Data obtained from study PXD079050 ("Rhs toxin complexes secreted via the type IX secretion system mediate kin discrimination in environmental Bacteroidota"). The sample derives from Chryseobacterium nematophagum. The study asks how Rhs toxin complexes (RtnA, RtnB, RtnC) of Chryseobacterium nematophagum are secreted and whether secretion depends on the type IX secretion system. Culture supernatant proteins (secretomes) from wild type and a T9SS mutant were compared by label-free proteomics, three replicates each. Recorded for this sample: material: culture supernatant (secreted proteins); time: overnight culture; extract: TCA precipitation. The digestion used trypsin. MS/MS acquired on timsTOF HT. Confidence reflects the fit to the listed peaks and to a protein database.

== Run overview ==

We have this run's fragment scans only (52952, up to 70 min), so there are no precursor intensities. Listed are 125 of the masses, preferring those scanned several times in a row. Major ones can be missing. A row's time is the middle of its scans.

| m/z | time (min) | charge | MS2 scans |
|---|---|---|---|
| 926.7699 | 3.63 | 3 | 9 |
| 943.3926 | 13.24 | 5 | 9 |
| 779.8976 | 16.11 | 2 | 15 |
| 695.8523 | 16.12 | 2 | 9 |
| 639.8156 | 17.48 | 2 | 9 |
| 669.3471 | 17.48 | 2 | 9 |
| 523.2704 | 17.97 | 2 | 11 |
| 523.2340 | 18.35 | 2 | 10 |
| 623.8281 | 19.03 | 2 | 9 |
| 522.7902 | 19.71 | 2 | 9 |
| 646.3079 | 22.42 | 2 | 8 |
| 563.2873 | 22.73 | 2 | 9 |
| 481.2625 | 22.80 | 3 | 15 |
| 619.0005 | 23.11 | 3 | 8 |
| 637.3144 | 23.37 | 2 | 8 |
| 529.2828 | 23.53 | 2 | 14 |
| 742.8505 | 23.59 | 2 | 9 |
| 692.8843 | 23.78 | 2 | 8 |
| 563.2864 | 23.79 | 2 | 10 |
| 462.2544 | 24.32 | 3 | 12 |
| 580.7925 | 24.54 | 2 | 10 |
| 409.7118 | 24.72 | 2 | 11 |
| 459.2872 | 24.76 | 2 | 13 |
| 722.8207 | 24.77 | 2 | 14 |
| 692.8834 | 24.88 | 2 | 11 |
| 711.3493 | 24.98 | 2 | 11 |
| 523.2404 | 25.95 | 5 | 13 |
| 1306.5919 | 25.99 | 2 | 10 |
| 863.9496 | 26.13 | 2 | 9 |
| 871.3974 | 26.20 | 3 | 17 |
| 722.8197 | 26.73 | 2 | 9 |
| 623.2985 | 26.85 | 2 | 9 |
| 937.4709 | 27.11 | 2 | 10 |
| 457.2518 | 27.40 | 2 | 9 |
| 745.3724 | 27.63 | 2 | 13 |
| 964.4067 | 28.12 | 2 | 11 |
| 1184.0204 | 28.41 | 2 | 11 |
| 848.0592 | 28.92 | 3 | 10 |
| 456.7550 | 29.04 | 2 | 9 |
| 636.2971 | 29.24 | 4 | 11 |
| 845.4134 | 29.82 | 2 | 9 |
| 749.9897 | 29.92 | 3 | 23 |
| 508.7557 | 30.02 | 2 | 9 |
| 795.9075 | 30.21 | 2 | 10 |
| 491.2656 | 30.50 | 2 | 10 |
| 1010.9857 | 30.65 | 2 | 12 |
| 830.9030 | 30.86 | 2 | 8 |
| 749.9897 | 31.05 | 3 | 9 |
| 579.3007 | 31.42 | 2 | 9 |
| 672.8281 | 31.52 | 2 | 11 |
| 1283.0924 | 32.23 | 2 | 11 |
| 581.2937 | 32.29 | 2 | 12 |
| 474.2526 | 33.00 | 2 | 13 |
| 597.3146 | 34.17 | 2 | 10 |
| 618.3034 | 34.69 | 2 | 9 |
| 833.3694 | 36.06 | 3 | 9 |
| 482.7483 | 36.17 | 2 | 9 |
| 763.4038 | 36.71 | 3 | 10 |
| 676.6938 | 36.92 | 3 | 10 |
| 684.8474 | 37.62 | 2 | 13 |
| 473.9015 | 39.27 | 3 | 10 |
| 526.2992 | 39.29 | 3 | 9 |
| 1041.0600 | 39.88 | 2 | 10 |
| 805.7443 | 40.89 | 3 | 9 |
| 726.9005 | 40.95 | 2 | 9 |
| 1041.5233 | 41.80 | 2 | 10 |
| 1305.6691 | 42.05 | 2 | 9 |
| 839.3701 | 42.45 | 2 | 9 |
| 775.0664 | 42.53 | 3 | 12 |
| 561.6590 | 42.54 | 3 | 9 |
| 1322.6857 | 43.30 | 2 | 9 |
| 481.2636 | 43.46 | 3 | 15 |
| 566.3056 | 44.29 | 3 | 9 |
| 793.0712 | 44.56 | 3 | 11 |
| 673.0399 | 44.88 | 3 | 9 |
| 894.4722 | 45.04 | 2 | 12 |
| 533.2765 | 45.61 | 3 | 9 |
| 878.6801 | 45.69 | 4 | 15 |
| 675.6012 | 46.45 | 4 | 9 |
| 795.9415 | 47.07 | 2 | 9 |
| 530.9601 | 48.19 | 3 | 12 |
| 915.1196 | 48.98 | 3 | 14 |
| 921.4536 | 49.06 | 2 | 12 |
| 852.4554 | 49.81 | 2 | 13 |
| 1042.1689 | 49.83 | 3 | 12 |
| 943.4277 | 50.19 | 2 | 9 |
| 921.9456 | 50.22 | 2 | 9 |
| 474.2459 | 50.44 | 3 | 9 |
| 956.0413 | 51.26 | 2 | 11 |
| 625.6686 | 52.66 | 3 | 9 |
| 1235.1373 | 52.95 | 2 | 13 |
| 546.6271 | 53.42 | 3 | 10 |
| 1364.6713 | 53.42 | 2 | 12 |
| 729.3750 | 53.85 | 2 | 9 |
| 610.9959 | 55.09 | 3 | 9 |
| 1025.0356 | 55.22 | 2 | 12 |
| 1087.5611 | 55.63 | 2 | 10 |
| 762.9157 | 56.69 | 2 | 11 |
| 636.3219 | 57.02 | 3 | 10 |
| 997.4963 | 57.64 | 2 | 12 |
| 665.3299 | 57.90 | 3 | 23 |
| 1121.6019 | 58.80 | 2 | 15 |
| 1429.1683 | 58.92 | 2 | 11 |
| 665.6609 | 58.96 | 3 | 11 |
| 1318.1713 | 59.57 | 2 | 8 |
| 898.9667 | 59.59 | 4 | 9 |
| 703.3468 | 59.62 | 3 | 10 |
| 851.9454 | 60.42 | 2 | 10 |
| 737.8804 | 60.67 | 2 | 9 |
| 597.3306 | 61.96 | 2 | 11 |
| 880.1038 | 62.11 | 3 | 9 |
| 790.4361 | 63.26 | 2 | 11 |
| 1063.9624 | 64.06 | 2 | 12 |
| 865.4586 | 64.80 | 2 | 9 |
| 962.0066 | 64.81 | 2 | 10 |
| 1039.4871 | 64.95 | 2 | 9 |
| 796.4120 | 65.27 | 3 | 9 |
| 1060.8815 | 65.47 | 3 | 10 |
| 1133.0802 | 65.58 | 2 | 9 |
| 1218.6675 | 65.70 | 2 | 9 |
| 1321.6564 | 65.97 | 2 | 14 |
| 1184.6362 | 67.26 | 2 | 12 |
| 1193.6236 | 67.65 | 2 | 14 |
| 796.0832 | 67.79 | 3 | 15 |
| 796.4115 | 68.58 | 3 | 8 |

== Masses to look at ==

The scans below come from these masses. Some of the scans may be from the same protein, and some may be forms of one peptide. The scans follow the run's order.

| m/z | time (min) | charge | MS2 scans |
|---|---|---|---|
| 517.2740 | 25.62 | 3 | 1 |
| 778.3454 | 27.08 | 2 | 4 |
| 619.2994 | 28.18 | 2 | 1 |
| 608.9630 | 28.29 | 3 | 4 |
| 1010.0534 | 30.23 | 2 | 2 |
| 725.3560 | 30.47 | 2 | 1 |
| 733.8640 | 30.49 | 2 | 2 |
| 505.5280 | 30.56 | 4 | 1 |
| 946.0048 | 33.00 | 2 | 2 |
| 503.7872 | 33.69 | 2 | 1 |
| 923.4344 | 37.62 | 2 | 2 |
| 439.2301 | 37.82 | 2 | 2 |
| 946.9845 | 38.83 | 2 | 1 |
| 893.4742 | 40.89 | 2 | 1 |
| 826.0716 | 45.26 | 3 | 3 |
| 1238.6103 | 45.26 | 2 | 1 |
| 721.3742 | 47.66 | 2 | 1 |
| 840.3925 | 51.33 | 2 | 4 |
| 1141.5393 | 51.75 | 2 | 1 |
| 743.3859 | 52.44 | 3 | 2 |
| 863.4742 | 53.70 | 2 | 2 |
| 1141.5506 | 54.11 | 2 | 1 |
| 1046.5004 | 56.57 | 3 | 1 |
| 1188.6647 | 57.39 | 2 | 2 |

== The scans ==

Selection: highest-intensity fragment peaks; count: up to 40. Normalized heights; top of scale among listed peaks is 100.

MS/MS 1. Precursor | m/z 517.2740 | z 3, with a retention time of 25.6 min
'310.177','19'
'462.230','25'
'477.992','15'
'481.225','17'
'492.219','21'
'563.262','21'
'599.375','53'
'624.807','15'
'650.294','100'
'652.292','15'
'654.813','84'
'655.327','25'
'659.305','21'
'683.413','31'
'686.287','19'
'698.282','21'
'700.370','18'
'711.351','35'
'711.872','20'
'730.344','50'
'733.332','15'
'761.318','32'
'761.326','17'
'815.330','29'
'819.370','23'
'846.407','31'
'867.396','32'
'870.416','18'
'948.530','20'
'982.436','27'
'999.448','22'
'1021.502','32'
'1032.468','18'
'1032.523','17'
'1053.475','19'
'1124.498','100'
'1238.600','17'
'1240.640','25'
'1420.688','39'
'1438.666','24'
Suggested sequence: KIAIAADHAGYEYK, probability 0.99
Explained peaks: 310.177 y2; 654.813 y12^2+; 659.305 y5; 683.413 b7; 711.351 y13^2+; 730.344 y6; 867.396 y7; 948.530 b10; 982.436 y8; 1053.475 y9; 1124.498 y10; 1240.640 b12

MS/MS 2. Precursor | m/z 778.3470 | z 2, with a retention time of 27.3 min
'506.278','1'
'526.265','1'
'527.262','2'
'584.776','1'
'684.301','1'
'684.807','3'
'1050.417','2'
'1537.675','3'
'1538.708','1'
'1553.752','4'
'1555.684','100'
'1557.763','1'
Suggested sequence: EIDEGEDEIHVDR, probability 0.60
Explained peaks: 526.265 y4; 1555.684 parent

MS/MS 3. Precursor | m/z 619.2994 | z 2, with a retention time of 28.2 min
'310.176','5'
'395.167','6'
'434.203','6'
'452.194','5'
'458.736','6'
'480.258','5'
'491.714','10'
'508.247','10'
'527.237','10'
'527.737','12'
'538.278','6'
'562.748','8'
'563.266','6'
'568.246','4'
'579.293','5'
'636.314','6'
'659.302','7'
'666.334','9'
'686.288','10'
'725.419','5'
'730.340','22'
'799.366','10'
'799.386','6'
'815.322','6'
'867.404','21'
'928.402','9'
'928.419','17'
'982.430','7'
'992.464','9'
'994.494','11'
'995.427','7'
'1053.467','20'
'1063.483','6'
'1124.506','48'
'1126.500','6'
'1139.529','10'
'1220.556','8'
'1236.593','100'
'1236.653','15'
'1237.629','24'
Compared with scan 1, the neutral mass is about 312.22 Da lighter. The peaks in common include that scan's y2, y5, y6, y7, y8, y9 and y10. Shifted by that mass: scan 1's b10 to 636.314 (b7 here), b12 to 928.419 (b9 here).
Suggested sequence: IAADHAGYEYK, probability 0.99
Explained peaks: 310.176 y2; 395.167 internal-AADH; 434.203 y7^2+; 480.258 a5; 491.714 y8^2+; 508.247 b5; 527.237 y9^2+; 527.737 y9^2+ 13C; 562.748 y10^2+; 579.293 b6; 636.314 b7; 659.302 y5; 730.340 y6; 799.366 b8; 867.404 y7; 928.419 b9; 982.430 y8; 1053.467 y9; 1124.506 y10

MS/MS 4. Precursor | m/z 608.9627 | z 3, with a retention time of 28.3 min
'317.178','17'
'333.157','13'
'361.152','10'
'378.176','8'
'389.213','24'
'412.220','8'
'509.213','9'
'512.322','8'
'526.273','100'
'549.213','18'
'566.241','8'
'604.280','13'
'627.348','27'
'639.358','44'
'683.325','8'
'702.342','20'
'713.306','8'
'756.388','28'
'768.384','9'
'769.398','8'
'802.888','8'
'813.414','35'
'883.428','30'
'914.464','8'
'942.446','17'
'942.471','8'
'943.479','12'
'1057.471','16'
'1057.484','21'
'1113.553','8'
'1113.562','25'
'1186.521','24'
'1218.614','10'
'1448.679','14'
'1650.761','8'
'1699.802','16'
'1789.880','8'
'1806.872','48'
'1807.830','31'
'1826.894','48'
Suggested sequence: IREIDEGEDEIHVDR, probability 0.99
Explained peaks: 389.213 y3; 512.322 b4; 526.273 y4; 627.348 b5; 639.358 y5; 756.388 b6; 813.414 b7; 883.428 y7; 914.464 a8; 942.446 b8; 1057.484 b9; 1186.521 b10; 1650.761 b14

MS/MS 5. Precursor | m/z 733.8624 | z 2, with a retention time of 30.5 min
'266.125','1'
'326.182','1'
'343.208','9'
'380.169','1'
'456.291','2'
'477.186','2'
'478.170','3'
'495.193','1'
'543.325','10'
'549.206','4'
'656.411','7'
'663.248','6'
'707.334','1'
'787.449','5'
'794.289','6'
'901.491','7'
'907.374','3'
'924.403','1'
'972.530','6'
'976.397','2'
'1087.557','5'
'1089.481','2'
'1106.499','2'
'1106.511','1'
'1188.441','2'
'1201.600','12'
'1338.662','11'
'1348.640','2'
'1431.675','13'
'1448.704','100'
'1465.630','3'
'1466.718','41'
Suggested sequence: QHNDANMISIPAR, probability 0.99
Explained peaks: 266.125 b2; 326.182 y3-NH3; 343.208 y3; 380.169 b3; 456.291 y4; 477.186 b4-H2O; 478.170 b4-NH3; 495.193 b4; 543.325 y5; 549.206 b5-NH3; 656.411 y6; 663.248 b6-NH3; 787.449 y7; 794.289 b7-NH3; 901.491 y8; 907.374 b8-NH3; 924.403 b8; 972.530 y9; 1087.557 y10; 1106.499 b10-H2O; 1201.600 y11; 1338.662 y12; 1466.718 parent

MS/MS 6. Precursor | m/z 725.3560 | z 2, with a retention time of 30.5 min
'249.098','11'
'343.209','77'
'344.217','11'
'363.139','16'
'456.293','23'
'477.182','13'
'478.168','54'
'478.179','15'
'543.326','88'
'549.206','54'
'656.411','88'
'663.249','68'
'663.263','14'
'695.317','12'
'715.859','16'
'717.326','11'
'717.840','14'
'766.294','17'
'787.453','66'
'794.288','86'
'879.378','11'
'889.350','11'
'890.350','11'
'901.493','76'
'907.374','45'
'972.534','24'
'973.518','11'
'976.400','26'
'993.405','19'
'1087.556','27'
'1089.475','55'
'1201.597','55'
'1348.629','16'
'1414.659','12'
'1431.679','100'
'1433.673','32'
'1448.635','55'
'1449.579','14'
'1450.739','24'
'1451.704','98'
Compared with scan 5, the neutral mass is about 17.01 Da lighter. The peaks in common include that scan's y4, y5, y6, y7, y8, y9, y10 and y11. Shifted by that mass: scan 5's b4 to 478.168, b8 to 907.374.
Suggested sequence: [-17.0265]-QHNDANMISIPAR, probability 0.99
Explained peaks: 249.098 b2; 343.209 y3; 363.139 b3; 456.293 y4; 478.168 b4; 543.326 y5; 549.206 b5; 656.411 y6; 663.249 b6; 766.294 a7; 787.453 y7; 794.288 b7; 879.378 a8; 890.350 b8-NH3; 901.493 y8; 907.374 b8; 972.534 y9; 976.400 b9-H2O; 1087.556 y10; 1089.475 b10-H2O; 1201.597 y11

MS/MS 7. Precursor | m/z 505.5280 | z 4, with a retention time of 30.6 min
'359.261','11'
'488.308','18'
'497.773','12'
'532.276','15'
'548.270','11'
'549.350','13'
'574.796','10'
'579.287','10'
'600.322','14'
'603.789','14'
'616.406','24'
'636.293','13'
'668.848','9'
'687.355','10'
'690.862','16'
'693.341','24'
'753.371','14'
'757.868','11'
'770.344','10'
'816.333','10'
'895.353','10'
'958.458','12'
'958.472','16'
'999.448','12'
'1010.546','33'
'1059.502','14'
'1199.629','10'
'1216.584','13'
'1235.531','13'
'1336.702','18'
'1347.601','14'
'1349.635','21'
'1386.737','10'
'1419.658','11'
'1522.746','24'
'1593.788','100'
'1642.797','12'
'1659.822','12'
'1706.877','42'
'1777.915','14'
Compared with scan 1, this peptide measures about 469.28 Da heavier. Shifted by that mass: that scan's y6 to 1199.629 (y10 here), y7 to 1336.702 (y11 here), y9 to 1522.746 (y13 here), y10 to 1593.788 (y14 here).
Suggested sequence: KIAIAADHAGYEYKEIVK, probability 0.99
Explained peaks: 359.261 y3; 488.308 y4; 600.322 y10^2+; 616.406 y5; 668.848 y11^2+; 693.341 b13-H2O^2+; 753.371 y13-NH3^2+; 1199.629 y10; 1336.702 y11; 1522.746 y13; 1593.788 y14; 1706.877 y15; 1777.915 y16

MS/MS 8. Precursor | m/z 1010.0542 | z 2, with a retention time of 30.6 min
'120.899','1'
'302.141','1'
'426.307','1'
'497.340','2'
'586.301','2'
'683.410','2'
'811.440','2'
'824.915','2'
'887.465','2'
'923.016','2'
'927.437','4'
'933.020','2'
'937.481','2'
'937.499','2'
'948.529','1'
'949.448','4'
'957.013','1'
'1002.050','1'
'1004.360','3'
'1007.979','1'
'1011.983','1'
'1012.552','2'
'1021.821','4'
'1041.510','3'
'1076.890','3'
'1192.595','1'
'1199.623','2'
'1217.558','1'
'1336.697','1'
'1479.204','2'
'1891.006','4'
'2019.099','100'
Compared with scan 1, this peptide measures about 469.29 Da heavier. The peaks in common include that scan's b7 and b10. Moved by the same mass: scan 1's y6 to 1199.623 (y10 here), y7 to 1336.697 (y11 here).
Suggested sequence: KIAIAADHAGYEYKEIVK, probability 0.90
Explained peaks: 426.307 b4; 497.340 b5; 683.410 b7; 887.465 b16^2+; 937.481 y17-NH3^2+; 948.529 b10; 1199.623 y10; 1336.697 y11; 1891.006 y17; 2019.099 parent

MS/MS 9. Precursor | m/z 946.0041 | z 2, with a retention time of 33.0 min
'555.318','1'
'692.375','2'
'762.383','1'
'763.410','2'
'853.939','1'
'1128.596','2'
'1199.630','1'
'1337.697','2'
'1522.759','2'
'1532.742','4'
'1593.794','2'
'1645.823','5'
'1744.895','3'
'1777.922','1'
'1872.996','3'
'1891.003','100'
Compared with scan 7, this peptide measures about 128.09 Da lighter. The peaks in common include that scan's y10, y13, y14 and y16.
Suggested sequence: IAIAADHAGYEYKEIVK, probability 0.99
Explained peaks: 555.318 b6; 692.375 b7; 763.410 b8; 853.939 y15^2+; 1128.596 y9; 1199.630 y10; 1522.759 y13; 1532.742 b14; 1593.794 y14; 1645.823 b15; 1744.895 b16; 1777.922 y16; 1891.003 parent

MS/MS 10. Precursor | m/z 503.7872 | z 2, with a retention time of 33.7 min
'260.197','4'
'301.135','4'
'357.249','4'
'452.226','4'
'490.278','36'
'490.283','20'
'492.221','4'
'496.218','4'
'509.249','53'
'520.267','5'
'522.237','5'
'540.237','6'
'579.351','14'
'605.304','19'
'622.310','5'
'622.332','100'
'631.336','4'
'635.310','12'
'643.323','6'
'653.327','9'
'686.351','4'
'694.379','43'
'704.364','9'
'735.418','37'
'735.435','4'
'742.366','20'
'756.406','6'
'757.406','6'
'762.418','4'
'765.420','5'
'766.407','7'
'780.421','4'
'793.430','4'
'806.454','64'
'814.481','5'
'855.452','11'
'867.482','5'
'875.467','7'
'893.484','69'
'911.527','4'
Suggested sequence: ISAIIGNYR, probability 0.99
Explained peaks: 452.226 y3; 492.221 y4-NH3; 509.249 y4; 605.304 y5-NH3; 622.332 y5; 735.418 y6; 806.454 y7; 893.484 y8

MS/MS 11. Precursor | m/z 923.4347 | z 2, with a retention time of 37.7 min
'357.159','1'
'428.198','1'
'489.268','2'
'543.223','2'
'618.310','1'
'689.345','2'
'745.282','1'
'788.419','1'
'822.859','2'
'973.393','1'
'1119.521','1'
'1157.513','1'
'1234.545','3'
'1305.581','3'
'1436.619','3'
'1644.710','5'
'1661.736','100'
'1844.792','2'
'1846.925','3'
Suggested sequence: AIPQMADSDEVAENIDK, probability 0.99
Explained peaks: 357.159 internal-PQM; 428.198 internal-PQMA; 489.268 y4; 543.223 internal-PQMAD; 618.310 y5; 689.345 y6; 788.419 y7; 822.859 y15-NH3^2+; 1119.521 y10; 1157.513 b11; 1234.545 y11; 1305.581 y12; 1436.619 y13; 1644.710 y15-NH3; 1661.736 y15

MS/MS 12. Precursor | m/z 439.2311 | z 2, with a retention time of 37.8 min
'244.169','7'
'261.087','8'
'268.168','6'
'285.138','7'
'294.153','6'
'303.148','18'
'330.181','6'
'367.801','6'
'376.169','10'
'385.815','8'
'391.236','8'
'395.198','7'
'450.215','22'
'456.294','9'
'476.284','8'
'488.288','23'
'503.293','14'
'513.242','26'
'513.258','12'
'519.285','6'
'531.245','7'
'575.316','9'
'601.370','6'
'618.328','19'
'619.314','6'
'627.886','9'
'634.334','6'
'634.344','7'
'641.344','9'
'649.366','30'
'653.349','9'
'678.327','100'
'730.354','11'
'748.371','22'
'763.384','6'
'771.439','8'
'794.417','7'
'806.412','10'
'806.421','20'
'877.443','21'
Suggested sequence: AKDIFHF, probability 0.95
Explained peaks: 303.148 y2; 395.198 y6-NH3^2+; 450.215 y3; 575.316 b5; 678.327 y5; 806.421 y6

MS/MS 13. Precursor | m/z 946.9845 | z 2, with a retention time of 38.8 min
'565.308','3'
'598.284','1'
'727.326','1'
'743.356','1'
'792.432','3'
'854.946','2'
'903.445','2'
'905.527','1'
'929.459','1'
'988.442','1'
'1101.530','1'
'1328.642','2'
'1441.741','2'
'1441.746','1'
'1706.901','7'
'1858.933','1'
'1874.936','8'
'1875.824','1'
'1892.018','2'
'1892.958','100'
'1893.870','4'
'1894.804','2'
Suggested sequence: ADHKLNLLNFESSYNK, probability 0.90
Explained peaks: 565.308 b5; 598.284 y5; 727.326 y6; 792.432 b7; 905.527 b8; 988.442 y8; 1101.530 y9; 1328.642 y11; 1441.741 y12; 1706.901 y14; 1892.958 parent

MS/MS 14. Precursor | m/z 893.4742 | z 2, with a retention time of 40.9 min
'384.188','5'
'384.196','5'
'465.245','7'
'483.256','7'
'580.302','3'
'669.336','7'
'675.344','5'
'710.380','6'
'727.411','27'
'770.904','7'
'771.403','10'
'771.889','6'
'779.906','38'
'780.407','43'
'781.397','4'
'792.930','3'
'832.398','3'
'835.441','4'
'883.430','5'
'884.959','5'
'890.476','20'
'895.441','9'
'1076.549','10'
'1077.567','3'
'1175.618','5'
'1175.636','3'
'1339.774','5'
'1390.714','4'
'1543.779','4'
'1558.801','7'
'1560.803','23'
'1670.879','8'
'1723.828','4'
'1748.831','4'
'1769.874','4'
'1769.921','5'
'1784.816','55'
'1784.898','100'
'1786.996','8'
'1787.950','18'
Suggested sequence: NIPANTVWYGNPAIQK, probability 0.90
Explained peaks: 384.188 internal-PANT; 483.256 internal-PANTV; 669.336 internal-PANTVW; 710.380 b7; 727.411 y7; 770.904 y14-H2O^2+; 771.403 y14-NH3^2+; 779.906 y14^2+; 780.407 y14^2+ 13C; 884.959 parent-NH3^2+; 890.476 y8; 1076.549 y9; 1175.618 y10; 1390.714 y12; 1558.801 y14

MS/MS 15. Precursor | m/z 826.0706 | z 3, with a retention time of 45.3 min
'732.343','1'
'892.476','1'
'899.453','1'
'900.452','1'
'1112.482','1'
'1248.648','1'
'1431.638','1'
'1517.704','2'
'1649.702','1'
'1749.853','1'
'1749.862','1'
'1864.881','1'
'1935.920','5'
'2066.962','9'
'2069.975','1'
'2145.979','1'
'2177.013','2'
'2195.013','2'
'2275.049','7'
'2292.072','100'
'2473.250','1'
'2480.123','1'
Compared with scan 11, this peptide measures about 630.34 Da heavier. Shifted by that mass: scan 11's y5 to 1248.648 (y11 here), y10 to 1749.853 (y16 here), y11 to 1864.881 (y17 here), y12 to 1935.920 (y18 here), y13 to 2066.962 (y19 here).
Suggested sequence: AIPQMADSDEVAENIDKSLSNTK, probability 0.90
Explained peaks: 732.343 y20^3+; 892.476 y8; 1248.648 y11; 1749.853 y16; 1864.881 y17; 1935.920 y18; 2066.962 y19; 2177.013 y20-H2O; 2195.013 y20; 2275.049 y21-NH3; 2292.072 y21

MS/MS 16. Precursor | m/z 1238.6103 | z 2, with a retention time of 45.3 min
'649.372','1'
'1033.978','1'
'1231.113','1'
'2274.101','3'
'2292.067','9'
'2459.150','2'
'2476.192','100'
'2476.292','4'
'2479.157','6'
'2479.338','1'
Suggested sequence: AIPQMADSDEVAENIDKSLSNTK, probability 0.60
Explained peaks: 1033.978 y19^2+; 2274.101 y21-H2O; 2292.067 y21; 2476.192 parent

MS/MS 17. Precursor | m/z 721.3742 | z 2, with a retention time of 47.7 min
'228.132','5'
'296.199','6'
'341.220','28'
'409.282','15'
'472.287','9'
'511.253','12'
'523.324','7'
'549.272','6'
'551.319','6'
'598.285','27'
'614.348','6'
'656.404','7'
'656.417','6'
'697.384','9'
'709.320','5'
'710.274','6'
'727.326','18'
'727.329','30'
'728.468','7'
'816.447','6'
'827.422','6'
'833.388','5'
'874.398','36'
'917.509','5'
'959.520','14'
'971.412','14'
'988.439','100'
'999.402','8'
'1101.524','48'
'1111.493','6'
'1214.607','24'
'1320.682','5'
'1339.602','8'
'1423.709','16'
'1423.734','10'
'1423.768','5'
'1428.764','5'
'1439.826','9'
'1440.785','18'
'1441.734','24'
Compared with scan 13, this peptide measures about 451.22 Da lighter. Shared peaks include that scan's y5, y6, y8 and y9. Moved by the same mass: scan 13's b7 to 341.220 (b3 here).
Suggested sequence: LNLLNFESSYNK, probability 0.99
Explained peaks: 341.220 b3; 511.253 y4; 551.319 b5-NH3; 598.285 y5; 709.320 y6-H2O; 727.326 y6; 874.398 y7; 971.412 y8-NH3; 988.439 y8; 1101.524 y9; 1214.607 y10; 1441.734 parent

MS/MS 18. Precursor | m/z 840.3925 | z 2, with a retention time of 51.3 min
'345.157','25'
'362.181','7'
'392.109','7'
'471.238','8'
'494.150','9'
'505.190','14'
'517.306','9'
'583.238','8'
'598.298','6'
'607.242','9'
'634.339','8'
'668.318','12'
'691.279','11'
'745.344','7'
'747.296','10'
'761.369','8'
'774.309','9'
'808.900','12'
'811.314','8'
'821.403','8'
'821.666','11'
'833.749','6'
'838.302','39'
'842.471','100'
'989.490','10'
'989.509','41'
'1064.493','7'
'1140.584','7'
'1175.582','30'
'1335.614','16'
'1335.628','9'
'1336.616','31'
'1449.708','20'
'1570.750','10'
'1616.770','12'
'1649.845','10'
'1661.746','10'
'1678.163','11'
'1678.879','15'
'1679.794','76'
Suggested sequence: C[+57.0215]ALC[+57.0215]WM[+15.9949]PDIASLAR, probability 0.90
Explained peaks: 345.157 b3; 494.150 internal-C[+57.0215]WM[+15.9949]; 505.190 b4; 517.306 y5; 668.318 y11^2+; 691.279 b5; 774.309 b6-CH4SO; 838.302 b6; 842.471 y8; 989.509 y9; 1175.582 y10; 1335.614 y11

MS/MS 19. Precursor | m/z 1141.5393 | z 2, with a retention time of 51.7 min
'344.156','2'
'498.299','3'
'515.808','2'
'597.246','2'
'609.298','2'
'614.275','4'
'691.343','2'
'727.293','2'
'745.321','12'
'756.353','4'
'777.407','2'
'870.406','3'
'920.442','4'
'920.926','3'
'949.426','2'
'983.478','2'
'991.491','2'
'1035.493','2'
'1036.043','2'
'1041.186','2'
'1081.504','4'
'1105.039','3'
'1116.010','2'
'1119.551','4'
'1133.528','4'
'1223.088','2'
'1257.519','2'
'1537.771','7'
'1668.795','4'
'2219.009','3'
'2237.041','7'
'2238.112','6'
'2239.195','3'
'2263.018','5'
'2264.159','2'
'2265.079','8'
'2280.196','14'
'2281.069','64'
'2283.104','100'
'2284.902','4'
Suggested sequence: DDLVGNMPTEQVINFM[+15.9949]SVEK, probability 0.90
Explained peaks: 597.246 b6-NH3; 609.298 y5; 614.275 b6; 745.321 b7; 756.353 y6; 870.406 y7; 920.442 y16^2+; 983.478 y8; 1537.771 y13; 1668.795 y14

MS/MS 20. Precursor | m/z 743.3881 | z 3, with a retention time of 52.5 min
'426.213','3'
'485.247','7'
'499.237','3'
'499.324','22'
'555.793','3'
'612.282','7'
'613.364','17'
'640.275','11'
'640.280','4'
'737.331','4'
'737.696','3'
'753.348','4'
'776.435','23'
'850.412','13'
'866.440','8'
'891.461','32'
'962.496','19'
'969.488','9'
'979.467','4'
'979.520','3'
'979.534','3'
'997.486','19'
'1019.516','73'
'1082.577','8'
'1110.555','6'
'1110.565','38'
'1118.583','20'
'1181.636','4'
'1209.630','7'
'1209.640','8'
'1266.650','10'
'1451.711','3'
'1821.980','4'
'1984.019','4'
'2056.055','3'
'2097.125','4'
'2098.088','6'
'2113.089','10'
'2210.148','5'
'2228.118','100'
Suggested sequence: MLEEHPLFLVGADYNPAALK, probability 0.99
Explained peaks: 499.237 b8^2+; 499.324 y5; 555.793 b9^2+; 612.282 a5; 613.364 y6; 640.275 b5; 737.331 b6; 776.435 y7; 850.412 b7; 891.461 y8; 962.496 y9; 969.488 a8; 979.467 b8-H2O; 997.486 b8; 1019.516 y10; 1082.577 a9; 1110.565 b9; 1118.583 y11; 1181.636 a10; 1209.630 b10; 1266.650 b11; 1984.019 y18; 2097.125 y19

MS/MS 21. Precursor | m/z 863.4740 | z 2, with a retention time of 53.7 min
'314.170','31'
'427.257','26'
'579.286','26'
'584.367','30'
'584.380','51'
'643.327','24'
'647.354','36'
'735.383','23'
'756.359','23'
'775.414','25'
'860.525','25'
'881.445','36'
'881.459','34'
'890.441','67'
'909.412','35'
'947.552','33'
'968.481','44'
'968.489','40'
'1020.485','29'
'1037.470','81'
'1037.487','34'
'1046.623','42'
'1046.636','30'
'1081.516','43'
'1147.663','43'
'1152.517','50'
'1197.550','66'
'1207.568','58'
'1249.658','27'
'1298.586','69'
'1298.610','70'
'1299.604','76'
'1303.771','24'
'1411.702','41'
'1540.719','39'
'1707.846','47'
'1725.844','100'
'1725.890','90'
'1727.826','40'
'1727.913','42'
Suggested sequence: ATSYGVTVSYLPLLNK, probability 0.90
Explained peaks: 579.286 b6; 584.380 y5; 860.525 y7; 947.552 y8; 1046.623 y9; 1147.663 y10; 1303.771 y12

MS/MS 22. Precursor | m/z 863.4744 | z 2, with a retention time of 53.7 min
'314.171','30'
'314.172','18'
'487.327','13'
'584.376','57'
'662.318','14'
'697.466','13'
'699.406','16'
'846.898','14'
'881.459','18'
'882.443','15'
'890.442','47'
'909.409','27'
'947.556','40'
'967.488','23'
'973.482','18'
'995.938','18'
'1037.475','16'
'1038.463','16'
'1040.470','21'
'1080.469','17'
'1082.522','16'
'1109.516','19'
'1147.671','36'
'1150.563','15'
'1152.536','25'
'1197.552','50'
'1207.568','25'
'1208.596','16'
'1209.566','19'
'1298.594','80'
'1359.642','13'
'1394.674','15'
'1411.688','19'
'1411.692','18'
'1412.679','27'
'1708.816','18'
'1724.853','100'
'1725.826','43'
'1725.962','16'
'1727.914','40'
Same precursor as scan 21 and at about the same time. Recurring here: that scan's y5, y8 and y10.
Suggested sequence: ATSYGVTVSYLPLLNK, probability 0.90
Explained peaks: 487.327 y4; 584.376 y5; 662.318 b7-H2O; 697.466 y6; 947.556 y8; 1147.671 y10

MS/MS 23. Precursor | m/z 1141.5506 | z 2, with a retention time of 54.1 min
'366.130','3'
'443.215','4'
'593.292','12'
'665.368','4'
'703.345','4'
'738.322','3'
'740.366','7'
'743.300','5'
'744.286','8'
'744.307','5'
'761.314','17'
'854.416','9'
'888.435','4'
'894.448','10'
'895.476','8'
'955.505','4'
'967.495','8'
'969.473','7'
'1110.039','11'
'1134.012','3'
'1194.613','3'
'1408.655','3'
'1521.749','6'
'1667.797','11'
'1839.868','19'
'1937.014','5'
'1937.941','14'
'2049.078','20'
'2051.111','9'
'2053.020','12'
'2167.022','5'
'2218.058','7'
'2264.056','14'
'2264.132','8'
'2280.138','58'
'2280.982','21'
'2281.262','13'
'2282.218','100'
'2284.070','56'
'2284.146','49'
Suggested sequence: DDLVGNM[+15.9949]PTEQVINFMSVEK, probability 0.90
Explained peaks: 443.215 b4; 593.292 y5; 740.366 y6; 743.300 b7-H2O; 744.286 b7-NH3; 761.314 b7; 854.416 y7; 967.495 y8; 1194.613 y10; 1521.749 y13; 1839.868 y16; 2167.022 y19

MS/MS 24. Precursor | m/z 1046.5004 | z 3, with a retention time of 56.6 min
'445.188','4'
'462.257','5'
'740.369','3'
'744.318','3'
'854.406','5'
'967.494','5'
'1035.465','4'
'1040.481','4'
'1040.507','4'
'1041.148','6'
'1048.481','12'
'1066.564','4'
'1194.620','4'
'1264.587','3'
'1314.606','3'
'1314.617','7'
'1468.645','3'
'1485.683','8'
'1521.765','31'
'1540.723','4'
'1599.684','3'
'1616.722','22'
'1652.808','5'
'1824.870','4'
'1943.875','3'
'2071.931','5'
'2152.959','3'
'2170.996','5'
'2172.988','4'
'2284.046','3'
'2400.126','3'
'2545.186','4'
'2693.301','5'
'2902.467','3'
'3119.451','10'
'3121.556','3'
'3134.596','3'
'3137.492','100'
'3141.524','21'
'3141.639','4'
Against scan 23, the neutral mass is about 855.39 Da heavier. Shared peaks include scan 23's y6, y7, y8, y10 and y13. Moved by the same mass: scan 23's b7 to 1616.722 (b16 here).
Suggested sequence: GIGGC[+57.0215]PMAKDDLVGNMPTEQVINFMSVEK, probability 0.90
Explained peaks: 445.188 b5; 462.257 y4; 740.369 y6; 744.318 b8; 854.406 y7; 967.494 y8; 1066.564 y9; 1194.620 y10; 1264.587 b24-NH3^2+; 1314.617 b13; 1468.645 b15-NH3; 1485.683 b15; 1521.765 y13; 1540.723 y28^2+; 1599.684 b16-NH3; 1616.722 b16; 1652.808 y14; 1943.875 b19; 2071.931 b20; 2170.996 b21; 2545.186 b24; 2693.301 y24; 3137.492 parent

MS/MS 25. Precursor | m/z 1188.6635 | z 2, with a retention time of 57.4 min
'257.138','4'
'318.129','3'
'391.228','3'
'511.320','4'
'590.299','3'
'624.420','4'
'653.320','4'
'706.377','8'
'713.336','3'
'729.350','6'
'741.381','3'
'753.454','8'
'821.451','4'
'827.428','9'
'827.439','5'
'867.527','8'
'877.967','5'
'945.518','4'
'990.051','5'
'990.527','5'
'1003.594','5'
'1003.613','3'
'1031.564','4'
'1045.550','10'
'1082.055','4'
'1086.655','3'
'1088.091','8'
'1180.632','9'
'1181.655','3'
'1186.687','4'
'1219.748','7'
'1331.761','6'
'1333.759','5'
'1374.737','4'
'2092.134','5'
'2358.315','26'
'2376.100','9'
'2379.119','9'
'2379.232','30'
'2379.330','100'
Suggested sequence: NGLLLIELHSLQPELTSSNIGK, probability 0.90
Explained peaks: 511.320 b5; 624.420 b6; 706.377 y7; 753.454 b7; 990.051 y18^2+; 1003.594 b9; 1045.550 y10; 1186.687 b11-NH3; 1331.761 b12; 2092.134 y19

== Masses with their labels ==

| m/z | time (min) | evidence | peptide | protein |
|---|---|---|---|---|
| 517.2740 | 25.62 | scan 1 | KIAIAADHAGYEYK | rpiB |
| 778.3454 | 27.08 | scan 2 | EIDEGEDEIHVDR (uncertain) | Class I SAM-dependent methyltransferase (A0A3M7LCP4), if the peptide is right |
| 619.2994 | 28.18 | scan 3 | IAADHAGYEYK | rpiB |
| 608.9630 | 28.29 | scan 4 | IREIDEGEDEIHVDR | Class I SAM-dependent methyltransferase (A0A3M7LCP4) |
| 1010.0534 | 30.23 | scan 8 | KIAIAADHAGYEYKEIVK | rpiB |
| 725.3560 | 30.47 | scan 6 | [-17.0265]-QHNDANMISIPAR | rpiB |
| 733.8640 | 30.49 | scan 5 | QHNDANMISIPAR | rpiB |
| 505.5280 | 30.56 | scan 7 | KIAIAADHAGYEYKEIVK | rpiB |
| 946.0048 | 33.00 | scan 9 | IAIAADHAGYEYKEIVK | rpiB |
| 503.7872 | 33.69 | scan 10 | ISAIIGNYR | Hydroxymethylglutaryl-CoA lyase (A0A3M7LDQ4) |
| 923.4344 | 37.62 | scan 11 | AIPQMADSDEVAENIDK | Hydroxymethylglutaryl-CoA lyase (A0A3M7LDQ4) |
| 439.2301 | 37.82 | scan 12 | AKDIFHF | Hydroxymethylglutaryl-CoA lyase (A0A3M7LDQ4) |
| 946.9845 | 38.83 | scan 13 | ADHKLNLLNFESSYNK | Hydroxymethylglutaryl-CoA lyase (A0A3M7LDQ4) |
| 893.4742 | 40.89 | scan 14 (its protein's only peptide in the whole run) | NIPANTVWYGNPAIQK | N-acetyltransferase (A0A3M7TCM1) (rests on one peptide) |
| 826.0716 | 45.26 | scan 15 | AIPQMADSDEVAENIDKSLSNTK | Hydroxymethylglutaryl-CoA lyase (A0A3M7LDQ4) |
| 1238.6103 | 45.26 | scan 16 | AIPQMADSDEVAENIDKSLSNTK (uncertain) | Hydroxymethylglutaryl-CoA lyase (A0A3M7LDQ4), if the peptide is right |
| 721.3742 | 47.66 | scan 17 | LNLLNFESSYNK | Hydroxymethylglutaryl-CoA lyase (A0A3M7LDQ4) |
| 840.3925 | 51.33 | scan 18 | C[+57.0215]ALC[+57.0215]WM[+15.9949]PDIASLAR | rpiB |
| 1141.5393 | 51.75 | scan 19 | DDLVGNMPTEQVINFM[+15.9949]SVEK | Hydroxymethylglutaryl-CoA lyase (A0A3M7LDQ4) |
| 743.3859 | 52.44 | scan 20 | MLEEHPLFLVGADYNPAALK | Class I SAM-dependent methyltransferase (A0A3M7LCP4) |
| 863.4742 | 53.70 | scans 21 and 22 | ATSYGVTVSYLPLLNK | Class I SAM-dependent methyltransferase (A0A3M7LCP4) |
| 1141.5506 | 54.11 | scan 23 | DDLVGNM[+15.9949]PTEQVINFMSVEK | Hydroxymethylglutaryl-CoA lyase (A0A3M7LDQ4) |
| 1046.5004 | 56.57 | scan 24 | GIGGC[+57.0215]PMAKDDLVGNMPTEQVINFMSVEK | Hydroxymethylglutaryl-CoA lyase (A0A3M7LDQ4) |
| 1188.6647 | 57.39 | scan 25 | NGLLLIELHSLQPELTSSNIGK | Class I SAM-dependent methyltransferase (A0A3M7LCP4) |

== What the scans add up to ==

- Scans 1, 3, 5, 6, 7, 8, 9 and 18: 6 peptides of Ribose 5-phosphate isomerase B (rpiB, A0A3M7LGT3). These scans cover residues 4-21 and 84-110 of its 144 residues.
- Scans 4, 20, 21, 22 and 25: 4 peptides of Class I SAM-dependent methyltransferase (D1632_04635, A0A3M7LCP4). These scans cover residues 229-244, 256-270, 334-353 and 455-476 of its 533 residues. Scan 2 may belong here too.
- Scans 10, 11, 12, 13, 15, 17, 19, 23 and 24: 8 peptides of Hydroxymethylglutaryl-CoA lyase (D1632_02555, A0A3M7LDQ4). These scans cover residues 48-79 and 231-282 of its 282 residues. Scan 16 may belong here too.